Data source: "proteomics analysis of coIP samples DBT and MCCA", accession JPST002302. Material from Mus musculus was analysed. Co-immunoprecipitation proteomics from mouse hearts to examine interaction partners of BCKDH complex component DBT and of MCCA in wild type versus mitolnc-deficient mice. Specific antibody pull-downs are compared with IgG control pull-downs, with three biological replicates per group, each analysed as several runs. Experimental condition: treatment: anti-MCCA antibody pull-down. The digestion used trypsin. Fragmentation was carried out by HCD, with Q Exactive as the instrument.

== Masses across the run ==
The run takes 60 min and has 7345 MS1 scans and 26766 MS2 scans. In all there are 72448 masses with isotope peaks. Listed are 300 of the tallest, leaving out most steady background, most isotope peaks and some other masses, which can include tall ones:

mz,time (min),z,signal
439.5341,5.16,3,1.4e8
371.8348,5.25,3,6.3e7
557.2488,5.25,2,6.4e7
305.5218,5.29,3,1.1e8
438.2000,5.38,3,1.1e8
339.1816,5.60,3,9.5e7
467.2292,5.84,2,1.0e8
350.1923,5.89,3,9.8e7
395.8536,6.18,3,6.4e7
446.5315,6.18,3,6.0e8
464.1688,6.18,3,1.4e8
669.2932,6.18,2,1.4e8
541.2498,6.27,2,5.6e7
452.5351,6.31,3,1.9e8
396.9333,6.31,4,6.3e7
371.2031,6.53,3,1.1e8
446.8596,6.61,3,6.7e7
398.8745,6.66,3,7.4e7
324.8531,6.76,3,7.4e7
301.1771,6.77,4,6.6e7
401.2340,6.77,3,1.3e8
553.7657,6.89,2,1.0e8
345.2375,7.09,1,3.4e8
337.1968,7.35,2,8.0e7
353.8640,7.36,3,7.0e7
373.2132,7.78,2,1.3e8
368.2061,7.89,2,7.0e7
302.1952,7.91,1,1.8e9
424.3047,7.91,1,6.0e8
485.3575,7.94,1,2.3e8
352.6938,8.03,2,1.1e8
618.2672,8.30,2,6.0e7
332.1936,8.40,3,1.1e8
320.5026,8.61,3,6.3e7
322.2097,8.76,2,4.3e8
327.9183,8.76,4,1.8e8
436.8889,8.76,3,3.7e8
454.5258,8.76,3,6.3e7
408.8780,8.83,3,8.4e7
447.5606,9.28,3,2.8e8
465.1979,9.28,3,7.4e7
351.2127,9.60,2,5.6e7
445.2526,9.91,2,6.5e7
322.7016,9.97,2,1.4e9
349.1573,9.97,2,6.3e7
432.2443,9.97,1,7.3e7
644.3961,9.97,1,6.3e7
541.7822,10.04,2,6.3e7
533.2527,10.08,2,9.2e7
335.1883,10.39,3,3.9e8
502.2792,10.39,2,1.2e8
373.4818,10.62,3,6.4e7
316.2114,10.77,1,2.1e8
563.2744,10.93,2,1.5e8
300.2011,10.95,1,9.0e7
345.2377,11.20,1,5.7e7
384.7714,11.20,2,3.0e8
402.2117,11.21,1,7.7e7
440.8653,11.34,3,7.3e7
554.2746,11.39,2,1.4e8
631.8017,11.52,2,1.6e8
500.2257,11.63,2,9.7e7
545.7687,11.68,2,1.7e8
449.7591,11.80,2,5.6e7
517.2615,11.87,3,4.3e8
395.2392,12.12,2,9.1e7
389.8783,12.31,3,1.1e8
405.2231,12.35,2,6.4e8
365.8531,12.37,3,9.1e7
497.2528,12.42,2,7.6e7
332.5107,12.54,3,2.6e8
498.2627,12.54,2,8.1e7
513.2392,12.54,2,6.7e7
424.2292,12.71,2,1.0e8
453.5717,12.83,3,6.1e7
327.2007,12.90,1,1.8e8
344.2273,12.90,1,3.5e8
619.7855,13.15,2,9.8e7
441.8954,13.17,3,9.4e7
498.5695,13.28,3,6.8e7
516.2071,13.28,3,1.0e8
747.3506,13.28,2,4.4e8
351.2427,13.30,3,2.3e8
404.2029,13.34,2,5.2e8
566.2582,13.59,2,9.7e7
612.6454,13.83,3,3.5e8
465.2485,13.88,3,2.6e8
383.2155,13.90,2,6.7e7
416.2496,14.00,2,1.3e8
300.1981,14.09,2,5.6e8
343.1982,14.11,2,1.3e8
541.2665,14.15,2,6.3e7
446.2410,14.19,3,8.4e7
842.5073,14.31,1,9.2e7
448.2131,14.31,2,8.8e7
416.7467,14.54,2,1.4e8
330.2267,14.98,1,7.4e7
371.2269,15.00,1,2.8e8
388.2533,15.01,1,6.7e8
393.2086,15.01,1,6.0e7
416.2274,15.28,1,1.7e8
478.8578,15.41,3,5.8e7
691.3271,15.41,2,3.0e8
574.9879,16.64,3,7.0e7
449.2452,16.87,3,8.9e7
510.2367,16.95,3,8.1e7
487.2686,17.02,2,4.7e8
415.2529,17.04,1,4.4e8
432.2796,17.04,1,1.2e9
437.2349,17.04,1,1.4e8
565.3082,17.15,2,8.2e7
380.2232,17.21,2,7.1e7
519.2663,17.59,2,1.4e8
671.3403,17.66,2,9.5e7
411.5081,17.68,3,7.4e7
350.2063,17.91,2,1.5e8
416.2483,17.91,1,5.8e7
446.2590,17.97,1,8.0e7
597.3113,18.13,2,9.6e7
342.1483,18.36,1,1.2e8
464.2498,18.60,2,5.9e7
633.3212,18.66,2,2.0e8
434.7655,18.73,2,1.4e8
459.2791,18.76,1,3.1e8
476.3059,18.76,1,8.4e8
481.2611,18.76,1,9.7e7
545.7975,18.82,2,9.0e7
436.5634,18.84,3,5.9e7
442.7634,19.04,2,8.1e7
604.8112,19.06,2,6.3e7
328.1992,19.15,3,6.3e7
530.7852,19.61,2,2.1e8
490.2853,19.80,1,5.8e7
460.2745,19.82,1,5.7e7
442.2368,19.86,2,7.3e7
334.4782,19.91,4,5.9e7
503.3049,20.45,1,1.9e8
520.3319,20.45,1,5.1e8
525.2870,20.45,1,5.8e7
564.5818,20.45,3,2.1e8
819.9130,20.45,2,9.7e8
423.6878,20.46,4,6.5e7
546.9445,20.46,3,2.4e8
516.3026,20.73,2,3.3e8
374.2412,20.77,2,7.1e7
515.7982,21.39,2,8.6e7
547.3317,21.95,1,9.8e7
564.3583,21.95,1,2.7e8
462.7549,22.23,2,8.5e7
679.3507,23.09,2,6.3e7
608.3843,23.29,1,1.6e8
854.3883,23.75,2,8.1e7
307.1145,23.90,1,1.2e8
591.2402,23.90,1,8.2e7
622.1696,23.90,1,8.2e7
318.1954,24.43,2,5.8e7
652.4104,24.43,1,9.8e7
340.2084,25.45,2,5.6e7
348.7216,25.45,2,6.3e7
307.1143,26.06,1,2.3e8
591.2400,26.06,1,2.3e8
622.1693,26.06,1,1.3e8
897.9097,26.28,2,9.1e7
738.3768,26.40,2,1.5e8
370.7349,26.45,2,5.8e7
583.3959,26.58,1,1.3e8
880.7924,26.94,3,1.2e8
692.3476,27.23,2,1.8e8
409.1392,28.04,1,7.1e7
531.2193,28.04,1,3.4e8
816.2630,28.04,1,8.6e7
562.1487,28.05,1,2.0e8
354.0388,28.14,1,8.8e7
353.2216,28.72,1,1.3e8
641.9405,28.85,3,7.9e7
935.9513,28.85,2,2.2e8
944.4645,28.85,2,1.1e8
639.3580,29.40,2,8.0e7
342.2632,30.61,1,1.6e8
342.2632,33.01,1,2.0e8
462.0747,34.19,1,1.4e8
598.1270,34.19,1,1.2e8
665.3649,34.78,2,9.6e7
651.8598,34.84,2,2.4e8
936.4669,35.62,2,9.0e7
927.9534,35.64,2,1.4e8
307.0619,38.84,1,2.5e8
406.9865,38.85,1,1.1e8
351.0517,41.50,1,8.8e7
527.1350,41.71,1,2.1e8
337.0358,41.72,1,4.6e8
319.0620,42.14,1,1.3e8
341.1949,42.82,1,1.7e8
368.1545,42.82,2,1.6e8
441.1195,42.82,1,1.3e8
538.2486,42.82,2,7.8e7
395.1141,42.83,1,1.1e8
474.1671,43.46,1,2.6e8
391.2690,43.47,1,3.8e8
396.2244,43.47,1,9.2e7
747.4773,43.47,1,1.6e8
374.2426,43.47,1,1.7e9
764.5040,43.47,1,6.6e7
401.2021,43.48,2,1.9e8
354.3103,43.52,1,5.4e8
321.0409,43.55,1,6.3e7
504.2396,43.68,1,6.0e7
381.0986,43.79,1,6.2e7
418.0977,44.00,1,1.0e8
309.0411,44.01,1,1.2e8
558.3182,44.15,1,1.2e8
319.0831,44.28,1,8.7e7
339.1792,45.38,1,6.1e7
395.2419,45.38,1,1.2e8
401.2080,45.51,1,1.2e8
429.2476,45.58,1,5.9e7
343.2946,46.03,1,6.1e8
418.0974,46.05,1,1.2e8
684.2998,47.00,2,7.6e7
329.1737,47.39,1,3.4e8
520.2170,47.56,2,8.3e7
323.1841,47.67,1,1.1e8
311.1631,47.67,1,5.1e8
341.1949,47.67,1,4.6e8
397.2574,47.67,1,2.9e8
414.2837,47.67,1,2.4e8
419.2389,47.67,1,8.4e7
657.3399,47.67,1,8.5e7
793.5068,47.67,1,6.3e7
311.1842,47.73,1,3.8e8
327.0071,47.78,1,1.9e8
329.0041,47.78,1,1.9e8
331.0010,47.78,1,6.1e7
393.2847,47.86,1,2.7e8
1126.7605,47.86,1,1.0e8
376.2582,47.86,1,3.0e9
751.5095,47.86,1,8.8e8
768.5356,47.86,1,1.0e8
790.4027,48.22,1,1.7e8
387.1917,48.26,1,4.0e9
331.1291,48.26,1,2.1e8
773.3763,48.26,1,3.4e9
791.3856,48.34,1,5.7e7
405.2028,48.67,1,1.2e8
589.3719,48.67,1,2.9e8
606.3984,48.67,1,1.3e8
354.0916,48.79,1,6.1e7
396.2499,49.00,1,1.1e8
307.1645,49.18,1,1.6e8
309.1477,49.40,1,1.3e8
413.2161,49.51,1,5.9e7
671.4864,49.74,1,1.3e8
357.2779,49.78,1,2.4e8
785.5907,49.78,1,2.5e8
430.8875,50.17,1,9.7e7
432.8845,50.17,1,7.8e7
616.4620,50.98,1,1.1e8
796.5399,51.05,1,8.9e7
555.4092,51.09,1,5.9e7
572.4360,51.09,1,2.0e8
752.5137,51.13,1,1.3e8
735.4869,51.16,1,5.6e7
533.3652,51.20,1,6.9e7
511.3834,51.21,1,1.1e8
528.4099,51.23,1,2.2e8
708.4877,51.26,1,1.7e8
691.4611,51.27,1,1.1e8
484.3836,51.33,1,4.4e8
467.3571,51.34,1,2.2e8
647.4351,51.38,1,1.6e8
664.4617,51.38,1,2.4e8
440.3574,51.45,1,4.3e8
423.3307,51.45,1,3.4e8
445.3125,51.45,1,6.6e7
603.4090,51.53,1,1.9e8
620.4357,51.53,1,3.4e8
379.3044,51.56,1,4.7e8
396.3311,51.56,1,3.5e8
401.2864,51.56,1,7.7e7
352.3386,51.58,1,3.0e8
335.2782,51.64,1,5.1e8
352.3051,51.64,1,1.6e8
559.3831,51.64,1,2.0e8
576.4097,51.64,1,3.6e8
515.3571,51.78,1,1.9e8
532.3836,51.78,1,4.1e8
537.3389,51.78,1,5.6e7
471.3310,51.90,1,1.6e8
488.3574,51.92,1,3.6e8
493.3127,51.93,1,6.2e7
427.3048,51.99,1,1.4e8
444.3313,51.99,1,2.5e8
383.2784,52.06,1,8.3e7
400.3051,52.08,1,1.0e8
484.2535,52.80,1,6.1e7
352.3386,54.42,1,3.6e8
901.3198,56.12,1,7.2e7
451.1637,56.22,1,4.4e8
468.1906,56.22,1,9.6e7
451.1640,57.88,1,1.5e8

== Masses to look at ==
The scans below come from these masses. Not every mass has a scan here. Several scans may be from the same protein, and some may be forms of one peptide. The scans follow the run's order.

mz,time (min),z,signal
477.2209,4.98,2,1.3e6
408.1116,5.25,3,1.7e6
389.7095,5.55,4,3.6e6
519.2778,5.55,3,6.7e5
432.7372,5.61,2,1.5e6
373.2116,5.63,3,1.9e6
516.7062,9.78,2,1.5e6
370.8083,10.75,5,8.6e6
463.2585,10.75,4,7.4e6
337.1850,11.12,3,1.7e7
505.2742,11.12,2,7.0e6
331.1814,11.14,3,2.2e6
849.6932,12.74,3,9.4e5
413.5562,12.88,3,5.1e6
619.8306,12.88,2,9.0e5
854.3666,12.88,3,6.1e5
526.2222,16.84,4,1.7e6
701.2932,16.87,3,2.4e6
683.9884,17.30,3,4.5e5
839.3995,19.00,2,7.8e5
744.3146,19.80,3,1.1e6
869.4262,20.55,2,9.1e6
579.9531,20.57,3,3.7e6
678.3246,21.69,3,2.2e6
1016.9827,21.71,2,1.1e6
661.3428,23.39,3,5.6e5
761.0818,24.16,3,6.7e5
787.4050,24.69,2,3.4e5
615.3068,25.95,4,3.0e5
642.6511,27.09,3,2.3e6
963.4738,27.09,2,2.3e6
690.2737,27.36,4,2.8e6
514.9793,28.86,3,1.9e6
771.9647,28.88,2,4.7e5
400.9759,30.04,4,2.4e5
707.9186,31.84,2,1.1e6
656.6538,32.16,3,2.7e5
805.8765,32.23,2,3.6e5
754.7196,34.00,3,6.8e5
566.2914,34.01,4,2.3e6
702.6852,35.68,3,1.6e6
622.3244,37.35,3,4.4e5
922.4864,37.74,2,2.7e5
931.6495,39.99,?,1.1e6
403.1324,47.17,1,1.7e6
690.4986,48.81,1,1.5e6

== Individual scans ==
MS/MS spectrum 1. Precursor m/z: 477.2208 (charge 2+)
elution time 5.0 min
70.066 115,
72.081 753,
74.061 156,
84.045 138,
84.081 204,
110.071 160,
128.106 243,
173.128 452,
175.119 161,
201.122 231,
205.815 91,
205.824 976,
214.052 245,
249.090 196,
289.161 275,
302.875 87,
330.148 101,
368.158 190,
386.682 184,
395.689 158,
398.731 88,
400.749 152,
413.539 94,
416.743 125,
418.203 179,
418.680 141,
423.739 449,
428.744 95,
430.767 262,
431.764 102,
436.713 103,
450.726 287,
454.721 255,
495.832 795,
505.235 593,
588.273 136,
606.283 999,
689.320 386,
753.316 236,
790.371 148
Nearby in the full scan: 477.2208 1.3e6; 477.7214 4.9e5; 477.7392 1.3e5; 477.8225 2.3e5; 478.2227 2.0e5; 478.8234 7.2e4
Top candidate: VTM(ox)TSEGGR
Posterior probability: 99%
Runners-up: none found
Ion assignments:
72.08,imm. V
74.06,imm. T
84.05,imm. E-H2O
173.13,a2
175.12,y1
201.12,b2
249.09,int. TM(ox)
289.16,y3
330.15,b3-H2O
368.16,y7-H2O^2+
418.20,y4
418.68,y8-H2O^2+
505.24,y5
588.27,y6-H2O
606.28,y6
689.32,y7-CH4SO
753.32,y7
790.37,y8-CH4SO

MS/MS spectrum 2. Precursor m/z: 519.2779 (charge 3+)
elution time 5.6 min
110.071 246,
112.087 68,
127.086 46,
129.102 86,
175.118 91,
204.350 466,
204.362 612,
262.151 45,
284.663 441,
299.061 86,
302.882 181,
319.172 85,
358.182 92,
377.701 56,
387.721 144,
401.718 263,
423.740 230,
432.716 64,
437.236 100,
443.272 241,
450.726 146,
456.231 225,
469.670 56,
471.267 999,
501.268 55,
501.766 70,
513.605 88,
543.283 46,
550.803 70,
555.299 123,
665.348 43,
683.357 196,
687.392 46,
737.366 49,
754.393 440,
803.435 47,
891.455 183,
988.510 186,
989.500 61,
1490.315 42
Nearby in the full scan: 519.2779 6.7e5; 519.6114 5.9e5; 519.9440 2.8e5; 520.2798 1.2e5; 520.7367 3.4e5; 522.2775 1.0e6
Top candidate: RGGSLPPHAQVHGSR
Posterior probability: 99%
Runners-up: none found
Ion assignments:
110.07,imm. H
112.09,imm. R-NH3
175.12,y1
262.15,y2
284.66,b6^2+
319.17,y3
358.18,b4
377.70,y7^2+
401.72,b8^2+
437.24,b9^2+
443.27,a5
456.23,y4
471.27,b5
501.27,b10^2+
513.61,precursor-NH3^3+
543.28,y10^2+
550.80,b11^2+
555.30,y5
665.35,y6-H2O
683.36,y6
737.37,y7-NH3
754.39,y7
891.46,y8
988.51,y9

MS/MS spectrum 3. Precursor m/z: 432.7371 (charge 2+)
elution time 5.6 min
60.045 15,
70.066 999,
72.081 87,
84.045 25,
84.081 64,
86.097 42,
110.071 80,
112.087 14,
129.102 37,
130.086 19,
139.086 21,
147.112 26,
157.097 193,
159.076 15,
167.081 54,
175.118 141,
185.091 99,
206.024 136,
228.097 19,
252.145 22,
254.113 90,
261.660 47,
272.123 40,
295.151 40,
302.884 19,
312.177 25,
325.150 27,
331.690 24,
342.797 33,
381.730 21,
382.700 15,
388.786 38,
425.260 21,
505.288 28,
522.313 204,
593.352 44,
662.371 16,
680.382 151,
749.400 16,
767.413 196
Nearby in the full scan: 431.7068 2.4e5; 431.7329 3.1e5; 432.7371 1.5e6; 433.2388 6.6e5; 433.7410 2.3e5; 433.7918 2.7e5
Top candidate: PSSAPLHR
Posterior probability: 99%
Runners-up: none found
Ion assignments:
60.05,imm. S
70.07,imm. P
86.10,imm. L/I
110.07,imm. H
112.09,imm. R-NH3
157.10,a2
159.08,int. SA
167.08,b2-H2O
175.12,y1
185.09,b2
254.11,b3-H2O
261.66,y4^2+
272.12,b3
295.15,y2-NH3
312.18,y2
325.15,b4-H2O
331.69,y6-H2O^2+
425.26,y3
505.29,y4-NH3
522.31,y4
593.35,y5
662.37,y6-H2O
680.38,y6
749.40,y7-H2O
767.41,y7

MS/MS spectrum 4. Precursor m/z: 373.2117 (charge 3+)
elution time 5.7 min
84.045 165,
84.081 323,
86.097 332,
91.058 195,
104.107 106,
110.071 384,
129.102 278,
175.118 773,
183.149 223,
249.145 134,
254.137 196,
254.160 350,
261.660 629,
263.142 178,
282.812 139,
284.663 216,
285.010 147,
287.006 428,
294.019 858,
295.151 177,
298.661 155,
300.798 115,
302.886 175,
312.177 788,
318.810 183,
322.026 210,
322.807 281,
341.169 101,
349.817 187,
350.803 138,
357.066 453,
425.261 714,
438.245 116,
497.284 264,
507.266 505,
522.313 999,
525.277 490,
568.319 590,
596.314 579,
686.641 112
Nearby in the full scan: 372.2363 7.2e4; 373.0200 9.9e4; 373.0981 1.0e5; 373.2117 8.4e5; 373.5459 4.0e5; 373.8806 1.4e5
Relative to scan 3, the neutral mass is about 253.15 Da heavier. Recurring here: that scan's y1, y2, y3, y4 and y4^2+. Moved by the same mass: that scan's b2 to 438.25 (b4 here), b3 to 525.28 (b5 here).
Top candidate: PRPSSAPLHR
Posterior probability: 99%
Runners-up: none found
Ion assignments:
86.10,imm. L/I
110.07,imm. H
175.12,y1
254.14,b5-H2O^2+
254.16,b2
261.66,y4^2+
263.14,b5^2+
295.15,y2-NH3
298.66,b6^2+
312.18,y2
425.26,y3
438.25,b4
497.28,a5
507.27,b5-H2O
522.31,y4
525.28,b5
568.32,a6
596.31,b6

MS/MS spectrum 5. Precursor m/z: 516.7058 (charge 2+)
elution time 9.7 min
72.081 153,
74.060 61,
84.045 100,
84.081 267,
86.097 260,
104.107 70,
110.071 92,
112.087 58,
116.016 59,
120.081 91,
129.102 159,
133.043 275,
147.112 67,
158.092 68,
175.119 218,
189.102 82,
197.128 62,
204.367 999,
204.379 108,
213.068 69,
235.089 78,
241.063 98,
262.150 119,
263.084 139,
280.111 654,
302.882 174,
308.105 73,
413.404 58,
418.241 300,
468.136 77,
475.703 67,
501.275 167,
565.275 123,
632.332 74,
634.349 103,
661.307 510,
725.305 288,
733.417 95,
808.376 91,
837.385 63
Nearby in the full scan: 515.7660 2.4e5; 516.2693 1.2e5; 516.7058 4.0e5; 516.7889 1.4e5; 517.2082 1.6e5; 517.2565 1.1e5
Top candidate: C(cam)FC(cam)M(ox)GVSR
Posterior probability: 99%
Runners-up: none found
Ion assignments:
72.08,imm. V
112.09,imm. R-NH3
120.08,imm. F
133.04,a1
158.09,y1-NH3
175.12,y1
262.15,y2
280.11,a2
308.11,b2
418.24,y4
468.14,b3
501.28,y5-CH4SO
565.28,y5
661.31,y6-CH4SO
725.31,y6
808.38,y7-CH4SO

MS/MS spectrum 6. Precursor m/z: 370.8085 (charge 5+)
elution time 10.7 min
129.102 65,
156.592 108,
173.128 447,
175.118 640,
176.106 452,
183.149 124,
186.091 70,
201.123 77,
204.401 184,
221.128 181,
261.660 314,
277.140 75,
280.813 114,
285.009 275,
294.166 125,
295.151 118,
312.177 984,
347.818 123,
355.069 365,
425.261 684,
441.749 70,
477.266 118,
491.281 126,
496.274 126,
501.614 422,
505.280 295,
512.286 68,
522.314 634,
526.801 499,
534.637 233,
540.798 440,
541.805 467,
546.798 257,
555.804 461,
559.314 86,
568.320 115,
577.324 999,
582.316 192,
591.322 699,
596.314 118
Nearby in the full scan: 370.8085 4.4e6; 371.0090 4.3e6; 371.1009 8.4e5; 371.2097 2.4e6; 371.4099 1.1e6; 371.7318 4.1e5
Relative to scan 4, the neutral mass is about 732.39 Da heavier. Shared peaks include that scan's y1, y2, y3, y4 and y4^2+.
Top candidate: FTVTQRPRPSSAPLHR
Posterior probability: 99%
Runners-up: none found
Ion assignments:
156.59,y2^2+
173.13,int. TV-CO
175.12,y1
201.12,int. TV
221.13,a2
261.66,y4^2+
294.17,y2-H2O
295.15,y2-NH3
312.18,y2
425.26,y3
501.61,y13^3+
522.31,y4
534.64,y14^3+
559.31,y10^2+
568.32,y15^3+
596.31,int. PRPSSA

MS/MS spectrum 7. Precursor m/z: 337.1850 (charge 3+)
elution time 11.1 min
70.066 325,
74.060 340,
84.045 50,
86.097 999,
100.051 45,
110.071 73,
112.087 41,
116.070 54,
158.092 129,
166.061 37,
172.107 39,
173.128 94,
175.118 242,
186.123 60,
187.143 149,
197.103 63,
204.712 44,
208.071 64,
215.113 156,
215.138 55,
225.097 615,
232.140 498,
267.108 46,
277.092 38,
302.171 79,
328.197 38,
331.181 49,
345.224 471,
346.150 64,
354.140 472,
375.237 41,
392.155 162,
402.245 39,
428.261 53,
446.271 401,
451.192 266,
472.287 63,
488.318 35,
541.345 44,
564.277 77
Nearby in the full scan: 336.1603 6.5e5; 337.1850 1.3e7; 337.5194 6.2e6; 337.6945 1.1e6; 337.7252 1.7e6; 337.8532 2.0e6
Top candidate: SHEPLTLGR
Posterior probability: 99%
Runners-up: none found
Ion assignments:
70.07,imm. P
74.06,imm. T
84.05,imm. E-H2O
86.10,imm. L/I
110.07,imm. H
112.09,imm. R-NH3
158.09,y1-NH3
175.12,y1
187.14,int. LT-CO
197.10,a2
215.11,y2-NH3
215.14,int. LT
225.10,b2
232.14,y2
267.11,int. HE
328.20,y3-NH3
331.18,precursor-H2O^3+
345.22,y3
354.14,b3
428.26,y4-H2O
446.27,y4
451.19,b4
541.35,y5-H2O
564.28,b5

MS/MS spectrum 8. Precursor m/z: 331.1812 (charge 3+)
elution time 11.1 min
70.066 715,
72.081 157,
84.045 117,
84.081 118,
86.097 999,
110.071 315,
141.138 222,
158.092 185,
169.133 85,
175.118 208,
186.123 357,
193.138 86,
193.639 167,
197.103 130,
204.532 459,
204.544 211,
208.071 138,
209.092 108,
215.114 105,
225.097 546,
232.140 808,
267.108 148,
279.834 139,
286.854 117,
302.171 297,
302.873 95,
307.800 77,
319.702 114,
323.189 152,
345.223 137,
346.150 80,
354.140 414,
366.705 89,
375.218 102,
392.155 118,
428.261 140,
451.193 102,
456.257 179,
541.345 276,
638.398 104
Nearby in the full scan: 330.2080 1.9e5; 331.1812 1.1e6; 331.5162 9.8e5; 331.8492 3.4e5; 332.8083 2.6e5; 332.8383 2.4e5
Compared with scan 7, this peptide measures about 18.01 Da lighter. Recurring here: scan 7's b2, b3, b4, y1, y2 and y3. Shifted by that mass: scan 7's y4 to 428.26.
Top candidate: SHEPLT(-h2o)LGR
Posterior probability: 90%
Runners-up: none found
Ion assignments:
70.07,imm. P
84.05,imm. E-H2O
86.10,imm. L/I
110.07,imm. H
158.09,y1-NH3
175.12,y1
197.10,a2
215.11,y2-NH3
225.10,b2
232.14,y2
267.11,int. HE
302.17,y8^3+
319.70,y6^2+
345.22,y3
354.14,b3
375.22,y7-H2O^2+
428.26,y4
451.19,b4
541.35,y5
638.40,y6

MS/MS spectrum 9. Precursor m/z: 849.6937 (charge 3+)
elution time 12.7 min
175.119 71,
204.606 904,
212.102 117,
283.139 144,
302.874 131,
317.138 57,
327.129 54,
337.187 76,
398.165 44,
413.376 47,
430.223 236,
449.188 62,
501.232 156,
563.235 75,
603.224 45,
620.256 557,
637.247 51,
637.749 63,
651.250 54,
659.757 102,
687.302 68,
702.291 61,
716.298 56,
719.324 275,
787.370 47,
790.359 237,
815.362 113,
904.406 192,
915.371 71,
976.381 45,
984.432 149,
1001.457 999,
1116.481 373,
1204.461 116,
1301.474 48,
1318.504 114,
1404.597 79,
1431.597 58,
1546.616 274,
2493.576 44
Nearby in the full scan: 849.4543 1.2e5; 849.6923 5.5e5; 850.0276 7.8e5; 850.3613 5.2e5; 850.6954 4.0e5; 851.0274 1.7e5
Top candidate: LC(cam)RPC(cam)QC(cam)NDNIDPNAVGNC(cam)NR
Posterior probability: 99%
Runners-up: none found
Ion assignments:
175.12,y1
212.10,int. PN
283.14,int. PNA
317.14,int. C(cam)R
327.13,int. DPN
398.17,int. DPNA
430.22,b3
449.19,y3
501.23,y9^2+
563.24,y4
603.22,y5-NH3
620.26,y5
659.76,b10^2+
687.30,b5
702.29,y6-NH3
716.30,b11^2+
719.32,y6
787.37,a6
790.36,y7
815.36,b6
904.41,y8
984.43,y9-NH3
1001.46,y9
1116.48,y10
1204.46,b9
1301.47,b10-NH3
1318.50,b10
1431.60,b11
1546.62,b12

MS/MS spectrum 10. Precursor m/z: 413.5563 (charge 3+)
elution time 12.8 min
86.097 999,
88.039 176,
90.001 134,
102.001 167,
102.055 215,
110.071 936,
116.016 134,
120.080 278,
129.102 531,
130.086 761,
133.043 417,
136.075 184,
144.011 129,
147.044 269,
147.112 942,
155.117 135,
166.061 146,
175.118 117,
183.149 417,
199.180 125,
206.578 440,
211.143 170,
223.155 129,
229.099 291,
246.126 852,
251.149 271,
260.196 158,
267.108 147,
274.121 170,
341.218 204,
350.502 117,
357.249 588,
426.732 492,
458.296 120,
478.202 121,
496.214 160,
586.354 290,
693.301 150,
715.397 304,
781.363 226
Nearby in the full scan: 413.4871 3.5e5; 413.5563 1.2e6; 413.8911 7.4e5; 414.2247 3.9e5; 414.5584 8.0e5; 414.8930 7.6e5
Top candidate: C(cam)LIHEGATPIK
Posterior probability: 99%
Runners-up: none found
Ion assignments:
86.10,imm. L/I
102.06,imm. E
110.07,imm. H
129.10,y1-H2O
130.09,y1-NH3
133.04,a1
147.11,y1
183.15,int. PI-CO
211.14,int. PI
223.16,int. IH-CO
246.13,a2
251.15,int. IH
260.20,y2
267.11,int. HE
274.12,b2
357.25,y3
426.73,y8^2+
458.30,y4
586.35,y6
715.40,y7
781.36,b7

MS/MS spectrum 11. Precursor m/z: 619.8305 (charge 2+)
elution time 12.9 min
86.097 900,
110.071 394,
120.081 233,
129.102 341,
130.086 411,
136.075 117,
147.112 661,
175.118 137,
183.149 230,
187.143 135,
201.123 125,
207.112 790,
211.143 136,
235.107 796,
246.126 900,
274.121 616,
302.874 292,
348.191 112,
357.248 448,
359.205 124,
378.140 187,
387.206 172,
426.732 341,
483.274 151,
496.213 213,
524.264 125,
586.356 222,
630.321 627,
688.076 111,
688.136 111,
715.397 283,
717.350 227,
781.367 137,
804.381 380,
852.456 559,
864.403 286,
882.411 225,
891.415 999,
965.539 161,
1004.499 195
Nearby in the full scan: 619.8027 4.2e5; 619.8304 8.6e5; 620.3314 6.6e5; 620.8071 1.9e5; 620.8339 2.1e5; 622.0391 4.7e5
Same neutral mass as scan 10, in a different charge state and at about the same time. Shared peaks include scan 10's b2, b7, y1, y3, y6, y7 and y8^2+.
Top candidate: C(cam)LIHEGATPIK
Posterior probability: 99%
Runners-up: none found
Ion assignments:
86.10,imm. L/I
110.07,imm. H
129.10,y1-H2O
130.09,y1-NH3
147.11,y1
183.15,int. PI-CO
211.14,int. PI
246.13,a2
274.12,b2
357.25,y3
387.21,b3
426.73,y8^2+
483.27,y9^2+
524.26,b4
586.36,y6
715.40,y7
781.37,b7
852.46,y8
864.40,b8-H2O
882.41,b8
965.54,y9

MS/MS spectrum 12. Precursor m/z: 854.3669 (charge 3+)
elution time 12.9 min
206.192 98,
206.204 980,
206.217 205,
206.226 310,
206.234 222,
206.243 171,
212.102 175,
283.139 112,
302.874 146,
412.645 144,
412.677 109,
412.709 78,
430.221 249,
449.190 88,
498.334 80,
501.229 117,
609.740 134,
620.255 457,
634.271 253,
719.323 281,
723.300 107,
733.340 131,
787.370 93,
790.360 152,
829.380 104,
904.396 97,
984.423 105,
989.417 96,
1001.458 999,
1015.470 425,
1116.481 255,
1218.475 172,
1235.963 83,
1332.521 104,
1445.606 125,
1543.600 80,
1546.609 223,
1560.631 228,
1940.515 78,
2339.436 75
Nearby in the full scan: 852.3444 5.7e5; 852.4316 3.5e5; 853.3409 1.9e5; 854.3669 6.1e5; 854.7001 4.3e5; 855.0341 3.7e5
Relative to scan 9, the neutral mass is about 14.02 Da heavier. Shared peaks include scan 9's y3, y5, y6, y7, y8, y9, y9^2+ and y10. Moved by the same mass, divided by the ion's charge: scan 9's b6 to 829.38, b9 to 1218.48, b10 to 1332.52, b11 to 1445.61, b11^2+ to 723.30.
Top candidate: LC(cam)RPC(pam)QC(cam)NDNIDPNAVGNC(cam)NR
Posterior probability: 70%
Runners-up: none found
Ion assignments:
212.10,int. PN
283.14,int. PNA
430.22,b3
449.19,y3
501.23,y9^2+
609.74,b9^2+
620.26,y5
719.32,y6
723.30,b11^2+
790.36,y7
829.38,b6
904.40,y8
984.42,y9-NH3
989.42,b7
1001.46,y9
1116.48,y10
1218.48,b9
1332.52,b10
1445.61,b11
1543.60,b12-NH3
1560.63,b12

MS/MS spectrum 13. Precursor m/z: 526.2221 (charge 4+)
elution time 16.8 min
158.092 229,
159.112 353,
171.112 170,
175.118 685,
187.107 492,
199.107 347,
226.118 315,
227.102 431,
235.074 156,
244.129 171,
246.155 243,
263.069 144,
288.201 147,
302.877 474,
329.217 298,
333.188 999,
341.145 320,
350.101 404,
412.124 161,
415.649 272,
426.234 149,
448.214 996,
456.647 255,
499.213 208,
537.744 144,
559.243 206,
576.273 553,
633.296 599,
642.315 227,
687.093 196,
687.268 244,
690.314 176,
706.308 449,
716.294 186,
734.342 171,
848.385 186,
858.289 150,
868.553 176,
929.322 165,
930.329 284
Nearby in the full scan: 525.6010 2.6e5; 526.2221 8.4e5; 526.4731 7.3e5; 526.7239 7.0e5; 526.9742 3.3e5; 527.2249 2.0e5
Top candidate: VSGISM(ox)DVAVPENTGQDSAR with an iron(III) ion in place of three protons (+52.911 Da); the site is not settled
Posterior probability: 90%
Runners-up: none found
Ion assignments:
158.09,y1-NH3
159.11,a2
171.11,int. GI
175.12,y1
187.11,b2
199.11,int. PE-CO
226.12,b3-H2O
227.10,int. PE
235.07,int. SM(ox)
244.13,b3
246.16,y2
333.19,y3
341.15,int. PEN
426.23,b5-H2O
448.21,y4
499.21,int. PENTG
537.74,y10^2+
559.24,y5-NH3
576.27,y5
633.30,y6
734.34,y7
848.39,y8
858.29,b8
929.32,b9

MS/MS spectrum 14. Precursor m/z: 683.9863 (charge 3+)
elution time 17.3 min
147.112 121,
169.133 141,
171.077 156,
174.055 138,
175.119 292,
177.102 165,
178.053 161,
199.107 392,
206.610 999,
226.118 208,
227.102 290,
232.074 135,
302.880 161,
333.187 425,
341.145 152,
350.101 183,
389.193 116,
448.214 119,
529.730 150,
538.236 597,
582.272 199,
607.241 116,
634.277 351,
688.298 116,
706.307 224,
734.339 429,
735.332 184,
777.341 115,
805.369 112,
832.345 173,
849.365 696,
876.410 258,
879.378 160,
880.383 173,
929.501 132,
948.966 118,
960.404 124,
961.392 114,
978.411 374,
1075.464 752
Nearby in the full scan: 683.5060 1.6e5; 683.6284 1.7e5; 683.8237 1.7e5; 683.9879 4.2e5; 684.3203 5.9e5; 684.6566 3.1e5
Against scan 13, the neutral mass is about 51.92 Da lighter. Recurring here: scan 13's y1, y3 and y4.
Top candidate: VSGISM(ox)DVAVPENTGQ(deam)DSAR
Posterior probability: 95%
Runners-up: none found
Ion assignments:
175.12,y1
199.11,int. PE-CO
226.12,b3-H2O
227.10,int. PE
333.19,y3
341.15,int. PEN
350.10,int. SM(ox)D
448.21,y4
538.24,y10^2+
634.28,y6
688.30,b7-H2O
706.31,b7
735.33,y7
805.37,b8
832.35,y8-NH3
849.37,y8
876.41,b9
960.40,y9-H2O
961.39,y9-NH3
978.41,y9
1075.46,y10

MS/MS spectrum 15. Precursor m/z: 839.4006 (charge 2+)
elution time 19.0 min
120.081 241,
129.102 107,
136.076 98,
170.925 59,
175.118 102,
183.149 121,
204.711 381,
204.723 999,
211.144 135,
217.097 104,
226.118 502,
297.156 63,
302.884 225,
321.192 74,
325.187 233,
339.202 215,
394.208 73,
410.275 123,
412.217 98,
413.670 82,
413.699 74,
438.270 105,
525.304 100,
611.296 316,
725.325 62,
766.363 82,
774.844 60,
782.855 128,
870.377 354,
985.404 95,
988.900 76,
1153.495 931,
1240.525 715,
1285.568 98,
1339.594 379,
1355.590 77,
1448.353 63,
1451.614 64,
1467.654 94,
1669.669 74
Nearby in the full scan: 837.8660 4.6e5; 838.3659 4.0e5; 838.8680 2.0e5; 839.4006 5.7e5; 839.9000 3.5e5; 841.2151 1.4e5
Top candidate: LPQVSPADSGDYVC(pam)R
Posterior probability: 70%
Runners-up: none found
Ion assignments:
136.08,imm. Y
175.12,y1
183.15,a2
211.14,b2
226.12,int. PQ
321.19,b3-H2O
325.19,int. PQV
339.20,b3
410.28,a4
412.22,int. PQVS
438.27,b4
525.30,b5
611.30,y4
725.33,y13-H2O^2+
782.86,y14^2+
870.38,y7
985.40,y8
1153.50,y10
1240.53,y11
1339.59,y12
1467.65,y13

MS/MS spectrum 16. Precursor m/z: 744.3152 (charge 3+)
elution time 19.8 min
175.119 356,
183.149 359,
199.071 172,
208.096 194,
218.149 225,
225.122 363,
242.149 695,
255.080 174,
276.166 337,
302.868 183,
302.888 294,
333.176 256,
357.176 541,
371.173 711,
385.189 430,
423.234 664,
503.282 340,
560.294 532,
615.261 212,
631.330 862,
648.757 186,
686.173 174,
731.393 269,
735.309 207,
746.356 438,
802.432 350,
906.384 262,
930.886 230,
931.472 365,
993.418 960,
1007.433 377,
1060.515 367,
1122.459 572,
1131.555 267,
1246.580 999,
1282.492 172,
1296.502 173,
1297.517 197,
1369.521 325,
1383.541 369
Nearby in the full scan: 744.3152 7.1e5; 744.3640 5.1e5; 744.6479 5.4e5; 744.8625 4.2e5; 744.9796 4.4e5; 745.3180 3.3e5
Top candidate: C(cam)PIGYSGLSC(pam)ESC(cam)DAHFTR
Posterior probability: 90%
Runners-up: none found
Ion assignments:
175.12,y1
276.17,y2
371.17,b3
423.23,y3
560.29,y4
631.33,y5
648.76,y10^2+
735.31,b7
746.36,y6
906.38,y7
930.89,y16^2+
993.42,y8
1122.46,y9
1296.50,y10
1297.52,y10 isotope
1383.54,y11

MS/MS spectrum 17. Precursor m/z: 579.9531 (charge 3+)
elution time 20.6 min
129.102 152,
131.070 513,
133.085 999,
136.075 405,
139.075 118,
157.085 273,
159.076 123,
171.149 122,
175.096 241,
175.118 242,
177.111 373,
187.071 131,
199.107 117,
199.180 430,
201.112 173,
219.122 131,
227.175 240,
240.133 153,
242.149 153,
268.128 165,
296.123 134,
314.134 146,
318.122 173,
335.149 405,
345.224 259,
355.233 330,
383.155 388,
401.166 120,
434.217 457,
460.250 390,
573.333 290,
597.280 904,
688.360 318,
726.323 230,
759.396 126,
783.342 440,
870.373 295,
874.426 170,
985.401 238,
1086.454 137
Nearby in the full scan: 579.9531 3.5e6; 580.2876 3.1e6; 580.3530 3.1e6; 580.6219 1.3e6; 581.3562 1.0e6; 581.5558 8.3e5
Top candidate: LLQVTPTDSGEYVC(cam)R
Posterior probability: 99%
Runners-up: none found
Ion assignments:
136.08,imm. Y
159.08,int. GE-CO
175.12,y1
187.07,int. GE
199.11,int. TP
199.18,a2
227.18,b2
242.15,int. LQ
296.12,int. PTD-H2O
314.13,int. PTD
318.12,y2-NH3
335.15,y2
355.23,b3
401.17,int. PTDS
434.22,y3
597.28,y4
726.32,y5
783.34,y6
870.37,y7
985.40,y8
1086.45,y9

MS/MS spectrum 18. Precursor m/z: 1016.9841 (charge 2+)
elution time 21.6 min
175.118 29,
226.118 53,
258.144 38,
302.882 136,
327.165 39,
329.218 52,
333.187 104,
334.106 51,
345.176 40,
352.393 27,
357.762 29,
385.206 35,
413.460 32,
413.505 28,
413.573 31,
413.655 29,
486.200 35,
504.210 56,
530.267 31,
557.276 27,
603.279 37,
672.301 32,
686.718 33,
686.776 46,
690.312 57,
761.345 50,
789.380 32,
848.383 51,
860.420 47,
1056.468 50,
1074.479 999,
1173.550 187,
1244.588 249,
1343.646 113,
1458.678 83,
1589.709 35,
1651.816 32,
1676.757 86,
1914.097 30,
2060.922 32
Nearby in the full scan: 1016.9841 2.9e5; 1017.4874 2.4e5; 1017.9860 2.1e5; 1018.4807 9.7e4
Compared with scan 13, this peptide measures about 68.91 Da lighter. Recurring here: that scan's y1, y3 and y8. Moved by the same mass: that scan's b8 to 789.38, b9 to 860.42.
Top candidate: VSGISMDVAVPENTGQDSAR
Posterior probability: 99%
Runners-up: none found
Ion assignments:
175.12,y1
226.12,b3-H2O
258.14,int. SGI
333.19,y3
334.11,int. SMD
345.18,int. SGIS
385.21,int. DVAV
557.28,b6-H2O
672.30,b7-H2O
690.31,b7
789.38,b8
848.38,y8
860.42,b9
1056.47,y10-H2O
1074.48,y10
1173.55,y11
1244.59,y12
1343.65,y13
1458.68,y14
1589.71,y15
1676.76,y16

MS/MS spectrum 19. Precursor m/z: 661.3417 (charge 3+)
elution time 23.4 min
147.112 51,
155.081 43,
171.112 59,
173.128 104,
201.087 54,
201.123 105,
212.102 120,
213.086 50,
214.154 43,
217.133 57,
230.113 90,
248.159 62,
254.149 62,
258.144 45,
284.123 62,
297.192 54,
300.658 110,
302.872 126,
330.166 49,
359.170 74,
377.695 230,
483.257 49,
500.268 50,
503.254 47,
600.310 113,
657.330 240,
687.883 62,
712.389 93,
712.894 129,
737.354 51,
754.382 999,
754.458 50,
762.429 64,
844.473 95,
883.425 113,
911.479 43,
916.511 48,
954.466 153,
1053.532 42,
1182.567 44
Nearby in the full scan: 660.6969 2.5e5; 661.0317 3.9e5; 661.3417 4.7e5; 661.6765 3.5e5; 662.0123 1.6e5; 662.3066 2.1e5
Top candidate: AASISAVSLEVAQ(deam)PGPSSGPR
Posterior probability: 90%
Runners-up: none found
Ion assignments:
155.08,int. PG
171.11,int. AV
173.13,int. SI-CO
201.09,int. AQ(deam)
201.12,int. SI
212.10,b3-H2O
230.11,b3
258.14,int. SAV
284.12,int. Q(deam)PG
300.66,y6^2+
330.17,int. SLE
377.70,y8^2+
483.26,b6-H2O
503.25,y5
600.31,y6
657.33,y7
737.35,y8-NH3
754.38,y8
883.43,y9
911.48,b10-H2O
954.47,y10
1053.53,y11
1182.57,y12

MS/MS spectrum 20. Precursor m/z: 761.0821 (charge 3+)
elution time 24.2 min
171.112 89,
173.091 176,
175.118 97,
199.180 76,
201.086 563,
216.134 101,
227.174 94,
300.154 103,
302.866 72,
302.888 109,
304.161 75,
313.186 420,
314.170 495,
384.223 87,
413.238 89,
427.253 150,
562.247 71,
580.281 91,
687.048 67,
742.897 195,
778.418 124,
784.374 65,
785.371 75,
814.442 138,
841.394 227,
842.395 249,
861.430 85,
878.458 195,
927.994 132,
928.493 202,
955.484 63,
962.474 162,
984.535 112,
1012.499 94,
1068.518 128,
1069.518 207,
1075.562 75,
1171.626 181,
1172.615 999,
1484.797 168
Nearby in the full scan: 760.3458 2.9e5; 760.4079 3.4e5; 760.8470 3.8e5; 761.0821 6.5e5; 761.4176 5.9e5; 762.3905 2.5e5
Top candidate: AELLVAEAPSKPITVTVEEQ(deam)R
Posterior probability: 99%
Runners-up: none found
Ion assignments:
171.11,int. VA
173.09,a2
175.12,y1
199.18,int. LL-CO
201.09,b2
216.13,int. SK
227.17,int. LL
300.15,int. VAE
304.16,y2
313.19,int. PSK
314.17,b3
384.22,int. APSK
413.24,int. LVAE
427.25,b4
562.25,y4
742.90,y13^2+
778.42,y14^2+
861.43,y7
878.46,y16^2+
927.99,y17^2+
928.49,y17^2+ isotope
962.47,y8
984.54,y18^2+
1075.56,y9
1172.62,y10
1484.80,y13

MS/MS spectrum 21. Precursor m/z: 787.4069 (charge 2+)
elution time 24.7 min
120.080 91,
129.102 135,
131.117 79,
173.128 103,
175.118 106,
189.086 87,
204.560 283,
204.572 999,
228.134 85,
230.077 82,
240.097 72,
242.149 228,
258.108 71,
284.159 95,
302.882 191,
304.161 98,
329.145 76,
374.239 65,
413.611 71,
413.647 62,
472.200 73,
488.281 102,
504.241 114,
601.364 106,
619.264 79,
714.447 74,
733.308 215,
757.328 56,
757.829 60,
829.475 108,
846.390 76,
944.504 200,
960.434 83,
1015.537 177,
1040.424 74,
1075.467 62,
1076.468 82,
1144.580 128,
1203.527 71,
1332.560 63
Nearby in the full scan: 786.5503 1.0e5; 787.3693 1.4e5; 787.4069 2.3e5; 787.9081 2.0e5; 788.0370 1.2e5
Top candidate: STLQEAN(deam)DILNNLK
Posterior probability: 99%
Runners-up: none found
Ion assignments:
129.10,y1-H2O
189.09,b2
284.16,b3-H2O
329.15,int. QEA
374.24,y3
488.28,y4
601.36,y5
714.45,y6
829.48,y7
944.50,y8
1015.54,y9
1144.58,y10

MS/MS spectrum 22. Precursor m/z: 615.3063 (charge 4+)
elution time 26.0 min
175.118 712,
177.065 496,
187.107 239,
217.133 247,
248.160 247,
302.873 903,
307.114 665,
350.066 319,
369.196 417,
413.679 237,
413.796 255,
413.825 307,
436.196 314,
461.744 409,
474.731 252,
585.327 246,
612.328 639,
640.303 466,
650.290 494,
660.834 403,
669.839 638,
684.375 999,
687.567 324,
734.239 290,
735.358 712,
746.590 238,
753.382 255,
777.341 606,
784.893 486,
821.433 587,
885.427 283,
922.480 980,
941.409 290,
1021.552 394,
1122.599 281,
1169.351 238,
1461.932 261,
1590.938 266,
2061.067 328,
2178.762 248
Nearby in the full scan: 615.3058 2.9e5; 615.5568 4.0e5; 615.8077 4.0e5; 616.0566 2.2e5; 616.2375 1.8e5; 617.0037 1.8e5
Top candidate: M(ox)ASVGLSDIVMDTTVTHTTIHGR
Posterior probability: 99%
Runners-up: none found
Ion assignments:
175.12,y1
187.11,int. SV
369.20,y3
461.74,y8^2+
612.33,y11^2+
660.83,y12-H2O^2+
669.84,y12^2+
684.38,y6
735.36,y13^2+
777.34,b8
784.89,y14^2+
821.43,y7
922.48,y8
1021.55,y9
1122.60,y10

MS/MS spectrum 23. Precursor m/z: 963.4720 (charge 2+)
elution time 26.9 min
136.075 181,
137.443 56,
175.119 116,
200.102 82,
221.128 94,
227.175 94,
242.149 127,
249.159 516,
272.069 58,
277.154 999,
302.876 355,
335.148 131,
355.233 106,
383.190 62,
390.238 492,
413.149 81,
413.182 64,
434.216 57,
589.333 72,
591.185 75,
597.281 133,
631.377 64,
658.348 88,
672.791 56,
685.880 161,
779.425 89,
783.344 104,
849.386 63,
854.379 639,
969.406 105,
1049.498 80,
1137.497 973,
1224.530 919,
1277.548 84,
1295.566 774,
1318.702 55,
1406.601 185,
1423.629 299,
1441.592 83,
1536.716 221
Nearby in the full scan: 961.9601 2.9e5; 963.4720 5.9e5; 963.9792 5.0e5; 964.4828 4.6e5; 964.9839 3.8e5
Top candidate: LYILQASPADAGEYVC(cam)R
Posterior probability: 99%
Runners-up: none found
Ion assignments:
136.08,imm. Y
175.12,y1
200.10,int. QA
227.18,int. IL
242.15,int. LQ
249.16,a2
277.15,b2
335.15,y2
355.23,int. ILQ
390.24,b3
434.22,y3
597.28,y4
631.38,b5
783.34,y6
854.38,y7
969.41,y8
1137.50,y10
1224.53,y11
1277.55,y12-H2O
1295.57,y12
1406.60,y13-NH3
1423.63,y13
1536.72,y14

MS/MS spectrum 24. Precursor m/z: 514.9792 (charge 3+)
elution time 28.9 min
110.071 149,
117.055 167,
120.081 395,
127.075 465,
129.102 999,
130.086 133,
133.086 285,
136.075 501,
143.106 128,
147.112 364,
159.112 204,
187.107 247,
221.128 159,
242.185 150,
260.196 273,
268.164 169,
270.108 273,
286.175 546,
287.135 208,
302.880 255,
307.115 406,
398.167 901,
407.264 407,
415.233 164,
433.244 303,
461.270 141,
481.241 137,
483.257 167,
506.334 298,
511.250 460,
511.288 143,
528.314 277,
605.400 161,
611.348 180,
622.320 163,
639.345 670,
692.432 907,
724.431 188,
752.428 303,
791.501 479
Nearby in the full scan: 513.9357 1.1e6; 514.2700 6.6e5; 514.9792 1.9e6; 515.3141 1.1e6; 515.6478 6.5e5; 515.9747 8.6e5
Top candidate: KIPGDQIVSVVFIK
Posterior probability: 99%
Runners-up: none found
Ion assignments:
120.08,imm. F
129.10,y1-H2O
130.09,y1-NH3
147.11,y1
242.19,b2
260.20,y2
268.16,int. IPG
270.11,int. PGD
286.18,int. VSV
398.17,int. PGDQ
407.26,y3
433.24,int. SVVF
506.33,y4
511.25,int. PGDQI
511.29,b5
605.40,y5
611.35,a6
622.32,b6-NH3
639.35,b6
692.43,y6
724.43,a7
752.43,b7
791.50,y7

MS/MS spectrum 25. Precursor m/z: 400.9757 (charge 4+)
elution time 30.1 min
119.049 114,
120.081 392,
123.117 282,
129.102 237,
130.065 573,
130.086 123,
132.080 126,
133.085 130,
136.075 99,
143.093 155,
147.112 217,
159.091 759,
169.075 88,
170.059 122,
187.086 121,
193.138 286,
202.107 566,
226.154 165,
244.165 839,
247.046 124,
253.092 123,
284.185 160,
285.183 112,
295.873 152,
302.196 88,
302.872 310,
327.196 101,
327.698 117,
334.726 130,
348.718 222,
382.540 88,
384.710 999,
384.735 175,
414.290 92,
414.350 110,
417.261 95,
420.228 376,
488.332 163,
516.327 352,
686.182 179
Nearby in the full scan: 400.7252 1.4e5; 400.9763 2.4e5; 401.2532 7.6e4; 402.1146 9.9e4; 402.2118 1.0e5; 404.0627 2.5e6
Top candidate: RFLVHDAFWALPK as its M+1 isotope
Posterior probability: 99%
Runners-up: none found
Ion assignments:
120.08,imm. F
129.10,y1-H2O
130.09,y1-NH3
147.11,y1
159.09,imm. W
226.15,y2-H2O
244.17,y2
253.09,int. HD
327.20,b5^2+
327.70,b5^2+ isotope
384.71,b6^2+
417.26,b3
420.23,b7^2+
488.33,a4
516.33,b4

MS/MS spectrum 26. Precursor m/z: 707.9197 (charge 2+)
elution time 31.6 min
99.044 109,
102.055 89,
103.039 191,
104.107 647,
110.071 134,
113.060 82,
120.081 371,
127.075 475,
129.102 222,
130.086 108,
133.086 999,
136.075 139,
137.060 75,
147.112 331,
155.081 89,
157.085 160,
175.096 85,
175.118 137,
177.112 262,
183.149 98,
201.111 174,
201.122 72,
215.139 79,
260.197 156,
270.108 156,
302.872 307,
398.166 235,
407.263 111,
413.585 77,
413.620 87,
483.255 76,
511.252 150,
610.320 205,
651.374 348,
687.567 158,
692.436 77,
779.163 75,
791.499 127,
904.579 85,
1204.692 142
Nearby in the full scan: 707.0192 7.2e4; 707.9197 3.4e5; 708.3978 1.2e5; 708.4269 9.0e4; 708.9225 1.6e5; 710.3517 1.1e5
Against scan 24, the neutral mass is about 128.09 Da lighter. The peaks in common include that scan's y1, y2, y3, y6 and y7. Shifted by that mass: that scan's b6 to 511.25 (b5 here).
Top candidate: IPGDQIVSVVFIK
Posterior probability: 99%
Runners-up: none found
Ion assignments:
120.08,imm. F
129.10,y1-H2O
130.09,y1-NH3
147.11,y1
183.15,a2
260.20,y2
270.11,int. PGD
398.17,int. PGDQ
407.26,y3
483.26,a5
511.25,b5
610.32,int. PGDQIV
651.37,y12^2+
692.44,y6
791.50,y7
904.58,y8
1204.69,y11

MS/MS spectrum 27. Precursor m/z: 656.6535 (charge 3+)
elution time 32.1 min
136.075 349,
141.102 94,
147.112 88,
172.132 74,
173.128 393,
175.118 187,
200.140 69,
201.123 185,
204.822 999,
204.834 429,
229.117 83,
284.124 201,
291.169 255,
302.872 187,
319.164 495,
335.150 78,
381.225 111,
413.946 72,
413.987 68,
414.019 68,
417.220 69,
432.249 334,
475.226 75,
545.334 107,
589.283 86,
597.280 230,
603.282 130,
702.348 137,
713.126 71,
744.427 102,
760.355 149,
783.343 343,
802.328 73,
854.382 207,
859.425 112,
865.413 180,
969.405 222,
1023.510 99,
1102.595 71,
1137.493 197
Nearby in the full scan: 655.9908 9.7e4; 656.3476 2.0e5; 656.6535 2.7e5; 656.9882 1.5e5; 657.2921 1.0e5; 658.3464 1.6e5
Against scan 23, the neutral mass is about 42.01 Da heavier. Shared peaks include that scan's y1, y2, y4, y6, y7, y8 and y10. Shifted by that mass: scan 23's b2 to 319.16, b3 to 432.25.
Top candidate: (ac)-LYILQASPADAGEYVC(cam)R
Posterior probability: 85%
Runners-up: none found
Ion assignments:
136.08,imm. Y
175.12,y1
284.12,int. PAD
291.17,a2
319.16,b2
335.15,y2
432.25,b3
545.33,b4
597.28,y4
744.43,b6
783.34,y6
854.38,y7
969.41,y8
1137.49,y10

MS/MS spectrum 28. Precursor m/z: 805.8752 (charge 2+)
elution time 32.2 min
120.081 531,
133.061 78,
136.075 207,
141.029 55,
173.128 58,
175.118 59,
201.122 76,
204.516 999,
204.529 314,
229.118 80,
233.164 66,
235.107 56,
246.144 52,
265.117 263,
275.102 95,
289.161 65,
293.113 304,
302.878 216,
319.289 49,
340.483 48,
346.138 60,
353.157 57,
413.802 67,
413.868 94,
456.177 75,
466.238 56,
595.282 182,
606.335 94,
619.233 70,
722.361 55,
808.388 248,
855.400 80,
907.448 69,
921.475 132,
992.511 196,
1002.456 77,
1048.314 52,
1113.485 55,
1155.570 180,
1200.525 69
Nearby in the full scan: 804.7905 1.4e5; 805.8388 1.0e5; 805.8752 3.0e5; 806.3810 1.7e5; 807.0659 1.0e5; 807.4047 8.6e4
Top candidate: (ac)-SYYYAISDFAVGGR
Posterior probability: 85%
Runners-up: none found
Ion assignments:
120.08,imm. F
136.08,imm. Y
173.13,int. IS-CO
175.12,y1
201.12,int. IS
235.11,int. YA
265.12,a2
275.10,b2-H2O
289.16,y3
293.11,b2
456.18,b3
606.34,y6
619.23,b4
808.39,y8
921.48,y9
992.51,y10
1155.57,y11

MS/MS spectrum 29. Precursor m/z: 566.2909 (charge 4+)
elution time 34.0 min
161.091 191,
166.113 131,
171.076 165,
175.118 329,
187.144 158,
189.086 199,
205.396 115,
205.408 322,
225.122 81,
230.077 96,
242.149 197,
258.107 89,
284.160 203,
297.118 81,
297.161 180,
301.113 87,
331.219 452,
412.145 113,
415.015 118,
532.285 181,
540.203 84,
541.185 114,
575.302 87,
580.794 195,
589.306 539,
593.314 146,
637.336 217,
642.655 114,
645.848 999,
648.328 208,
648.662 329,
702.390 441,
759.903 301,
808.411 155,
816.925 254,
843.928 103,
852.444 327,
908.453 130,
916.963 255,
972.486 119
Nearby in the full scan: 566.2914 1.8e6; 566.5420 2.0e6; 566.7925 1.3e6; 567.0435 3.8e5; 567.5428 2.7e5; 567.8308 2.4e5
Top candidate: STLQEANDILNNLKDFDRR
Posterior probability: 99%
Runners-up: none found
Ion assignments:
161.09,a2
166.11,y2^2+
171.08,b2-H2O
175.12,y1
189.09,b2
230.08,int. ND
242.15,int. LQ
258.11,int. QE
284.16,b3-H2O
297.16,y4^2+
301.11,int. AND
331.22,y2
532.29,y8^2+
575.30,y4-H2O
580.79,y9-NH3^2+
589.31,y9^2+
593.31,y4
637.34,y10-NH3^2+
645.85,y10^2+
702.39,y11^2+
759.90,y12^2+
808.41,y13-NH3^2+
816.93,y13^2+
843.93,y14-NH3^2+
852.44,y14^2+
908.45,y15-NH3^2+
916.96,y15^2+
972.49,y16-NH3^2+

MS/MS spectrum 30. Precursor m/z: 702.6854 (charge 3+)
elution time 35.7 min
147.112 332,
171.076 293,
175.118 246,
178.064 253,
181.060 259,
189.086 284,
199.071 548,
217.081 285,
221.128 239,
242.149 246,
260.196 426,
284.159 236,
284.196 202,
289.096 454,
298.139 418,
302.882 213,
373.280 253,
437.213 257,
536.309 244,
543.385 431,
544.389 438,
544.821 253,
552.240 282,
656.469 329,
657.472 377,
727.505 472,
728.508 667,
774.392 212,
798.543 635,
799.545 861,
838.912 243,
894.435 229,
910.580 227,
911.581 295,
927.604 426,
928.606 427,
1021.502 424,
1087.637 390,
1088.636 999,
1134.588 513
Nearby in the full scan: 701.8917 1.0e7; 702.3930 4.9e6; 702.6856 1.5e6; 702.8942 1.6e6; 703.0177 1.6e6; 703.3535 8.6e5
Compared with scan 29, this peptide measures about 156.10 Da lighter. Shared peaks include scan 29's b2 and y1. Moved by the same mass, divided by the ion's charge: scan 29's y4 to 437.21 (y3 here), y14^2+ to 774.39 (y13^2+ here), y15^2+ to 838.91 (y14^2+ here).
Top candidate: STLQEANDILNNLKDFDR
Posterior probability: 90%
Runners-up: none found
Ion assignments:
171.08,b2-H2O
175.12,y1
189.09,b2
284.16,b3-H2O
437.21,y3
552.24,y4
774.39,y13^2+
838.91,y14^2+
894.44,y15-NH3^2+
1021.50,y8
1134.59,y9
Further peaks fit a co-eluting peptide: ESVC(cam)QAALGLILK (2+, m/z 701.39): y1 147.11, b2 217.08, y2 260.20, y3 373.28, y5 543.39, y6 656.47, y7 727.51, y8 798.54

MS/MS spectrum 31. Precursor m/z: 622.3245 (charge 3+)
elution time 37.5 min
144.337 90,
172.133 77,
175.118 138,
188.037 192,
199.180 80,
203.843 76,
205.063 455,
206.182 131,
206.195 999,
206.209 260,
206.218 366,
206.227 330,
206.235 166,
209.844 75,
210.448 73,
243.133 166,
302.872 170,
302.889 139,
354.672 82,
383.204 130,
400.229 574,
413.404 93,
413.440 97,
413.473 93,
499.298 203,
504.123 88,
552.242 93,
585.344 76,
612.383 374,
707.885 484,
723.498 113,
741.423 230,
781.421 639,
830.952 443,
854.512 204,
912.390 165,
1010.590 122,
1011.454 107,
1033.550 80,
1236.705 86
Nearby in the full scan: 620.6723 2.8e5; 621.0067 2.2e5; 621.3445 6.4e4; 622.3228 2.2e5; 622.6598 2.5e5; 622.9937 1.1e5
Top candidate: GM(ox)VFGIPDGVLELVPQR, carrying a sodium ion in place of a proton (+21.982 Da) at an undetermined site
Posterior probability: 90%
Runners-up: none found
Ion assignments:
175.12,y1
205.06,b2
243.13,int. LE
383.20,y3-NH3
400.23,y3
499.30,y4
612.38,y5
707.89,y13^2+
741.42,y6
781.42,y14^2+
830.95,y15^2+
854.51,y7
912.39,b9
1010.59,y9
1011.45,b10

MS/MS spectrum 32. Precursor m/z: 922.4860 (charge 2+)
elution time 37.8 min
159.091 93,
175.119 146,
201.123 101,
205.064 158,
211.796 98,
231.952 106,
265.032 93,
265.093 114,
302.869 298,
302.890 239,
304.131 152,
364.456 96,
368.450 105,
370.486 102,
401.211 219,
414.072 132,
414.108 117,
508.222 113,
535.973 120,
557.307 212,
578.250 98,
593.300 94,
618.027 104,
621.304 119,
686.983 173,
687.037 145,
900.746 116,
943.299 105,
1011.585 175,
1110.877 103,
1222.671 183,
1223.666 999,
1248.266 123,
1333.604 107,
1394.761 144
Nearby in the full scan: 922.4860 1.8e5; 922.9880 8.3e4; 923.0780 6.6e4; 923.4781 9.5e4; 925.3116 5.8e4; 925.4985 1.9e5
Top candidate: GM(ox)VFGIPDGVLELVPQ(deam)R
Posterior probability: 90%
Runners-up: none found
Ion assignments:
175.12,y1
205.06,b2
304.13,b3
401.21,y3
508.22,b5
557.31,b6-CH4SO
621.30,b6
1011.59,y9
1223.67,y11

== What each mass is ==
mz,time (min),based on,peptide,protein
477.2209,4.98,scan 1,VTM(ox)TSEGGR,Hspg2
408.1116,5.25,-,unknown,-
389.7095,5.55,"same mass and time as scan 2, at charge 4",RGGSLPPHAQVHGSR,a variant or close relative of Hspg2
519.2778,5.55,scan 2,RGGSLPPHAQVHGSR,a variant or close relative of Hspg2
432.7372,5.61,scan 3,PSSAPLHR,Hspg2
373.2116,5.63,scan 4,PRPSSAPLHR,Hspg2
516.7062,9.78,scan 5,C(cam)FC(cam)M(ox)GVSR,Hspg2
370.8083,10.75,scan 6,FTVTQRPRPSSAPLHR,a variant or close relative of Hspg2
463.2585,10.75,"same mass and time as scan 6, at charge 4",FTVTQRPRPSSAPLHR,a variant or close relative of Hspg2
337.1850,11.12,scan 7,SHEPLTLGR,a variant or close relative of Hspg2
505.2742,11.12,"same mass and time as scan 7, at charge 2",SHEPLTLGR,a variant or close relative of Hspg2
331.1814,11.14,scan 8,SHEPLT(-h2o)LGR,a variant or close relative of Hspg2
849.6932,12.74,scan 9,LC(cam)RPC(cam)QC(cam)NDNIDPNAVGNC(cam)NR,Lamc1
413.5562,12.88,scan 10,C(cam)LIHEGATPIK,a variant or close relative of Hspg2
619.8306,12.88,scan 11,C(cam)LIHEGATPIK,a variant or close relative of Hspg2
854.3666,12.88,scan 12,LC(cam)RPC(pam)QC(cam)NDNIDPNAVGNC(cam)NR (uncertain),"Lamc1, if the peptide is right"
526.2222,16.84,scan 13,"VSGISM(ox)DVAVPENTGQDSAR and an iron(III) ion in place of three protons (+52.911 Da), position not fixed by the fragments",a variant or close relative of Hspg2
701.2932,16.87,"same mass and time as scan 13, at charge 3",VSGISM(ox)DVAVPENTGQDSAR with an iron(III) ion in place of three protons (+52.911 Da); the site is not settled,a variant or close relative of Hspg2
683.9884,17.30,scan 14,VSGISM(ox)DVAVPENTGQ(deam)DSAR,a variant or close relative of Hspg2
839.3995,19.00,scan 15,LPQVSPADSGDYVC(pam)R (uncertain),"a variant or close relative of Hspg2, if the peptide is right"
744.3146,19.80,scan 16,C(cam)PIGYSGLSC(pam)ESC(cam)DAHFTR,Hspg2
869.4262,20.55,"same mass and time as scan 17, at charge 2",LLQVTPTDSGEYVC(cam)R,a variant or close relative of Hspg2
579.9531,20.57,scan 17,LLQVTPTDSGEYVC(cam)R,a variant or close relative of Hspg2
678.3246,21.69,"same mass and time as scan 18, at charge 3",VSGISMDVAVPENTGQDSAR,a variant or close relative of Hspg2
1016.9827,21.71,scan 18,VSGISMDVAVPENTGQDSAR,a variant or close relative of Hspg2
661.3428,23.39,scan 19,AASISAVSLEVAQ(deam)PGPSSGPR,a variant or close relative of Hspg2
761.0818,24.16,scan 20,AELLVAEAPSKPITVTVEEQ(deam)R,a variant or close relative of Hspg2
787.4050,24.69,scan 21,STLQEAN(deam)DILNNLK,Lamc1
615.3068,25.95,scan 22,M(ox)ASVGLSDIVMDTTVTHTTIHGR,Hspg2
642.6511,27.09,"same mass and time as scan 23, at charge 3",LYILQASPADAGEYVC(cam)R,a variant or close relative of Hspg2
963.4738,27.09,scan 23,LYILQASPADAGEYVC(cam)R,a variant or close relative of Hspg2
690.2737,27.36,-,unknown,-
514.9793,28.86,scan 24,KIPGDQIVSVVFIK,Hspg2
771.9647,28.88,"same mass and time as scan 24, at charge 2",KIPGDQIVSVVFIK,Hspg2
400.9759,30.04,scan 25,RFLVHDAFWALPK as its M+1 isotope,Hspg2
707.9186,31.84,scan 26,IPGDQIVSVVFIK,Hspg2
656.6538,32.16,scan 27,(ac)-LYILQASPADAGEYVC(cam)R,a variant or close relative of Hspg2
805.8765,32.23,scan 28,(ac)-SYYYAISDFAVGGR,Lamc1
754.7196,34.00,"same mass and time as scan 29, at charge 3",STLQEANDILNNLKDFDRR,Lamc1
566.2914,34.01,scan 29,STLQEANDILNNLKDFDRR,Lamc1
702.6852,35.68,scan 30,STLQEANDILNNLKDFDR,Lamc1
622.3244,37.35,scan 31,"GM(ox)VFGIPDGVLELVPQR, carrying a sodium ion in place of a proton (+21.982 Da) at an undetermined site",Hspg2
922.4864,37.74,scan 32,GM(ox)VFGIPDGVLELVPQ(deam)R,Hspg2
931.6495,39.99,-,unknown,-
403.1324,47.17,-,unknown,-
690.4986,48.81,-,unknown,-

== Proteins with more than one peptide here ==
- Scans 1, 2, 3, 4, 5, 6, 7, 8, 10, 11, 13, 14, 16, 17, 18, 19, 20, 22, 23, 24, 25, 26, 27, 31 and 32: 19 peptides of Basement membrane-specific heparan sulfate proteoglycan core protein (Hspg2, Q05793) or of its close relatives. Scan 15 may belong here too.
- Scans 9, 21, 28, 29 and 30: 5 peptides of Laminin subunit gamma-1 (Lamc1, P02468). These scans cover residues 270-283, 822-842 and 1356-1374 of its 1607 residues. Scan 12 may belong here too.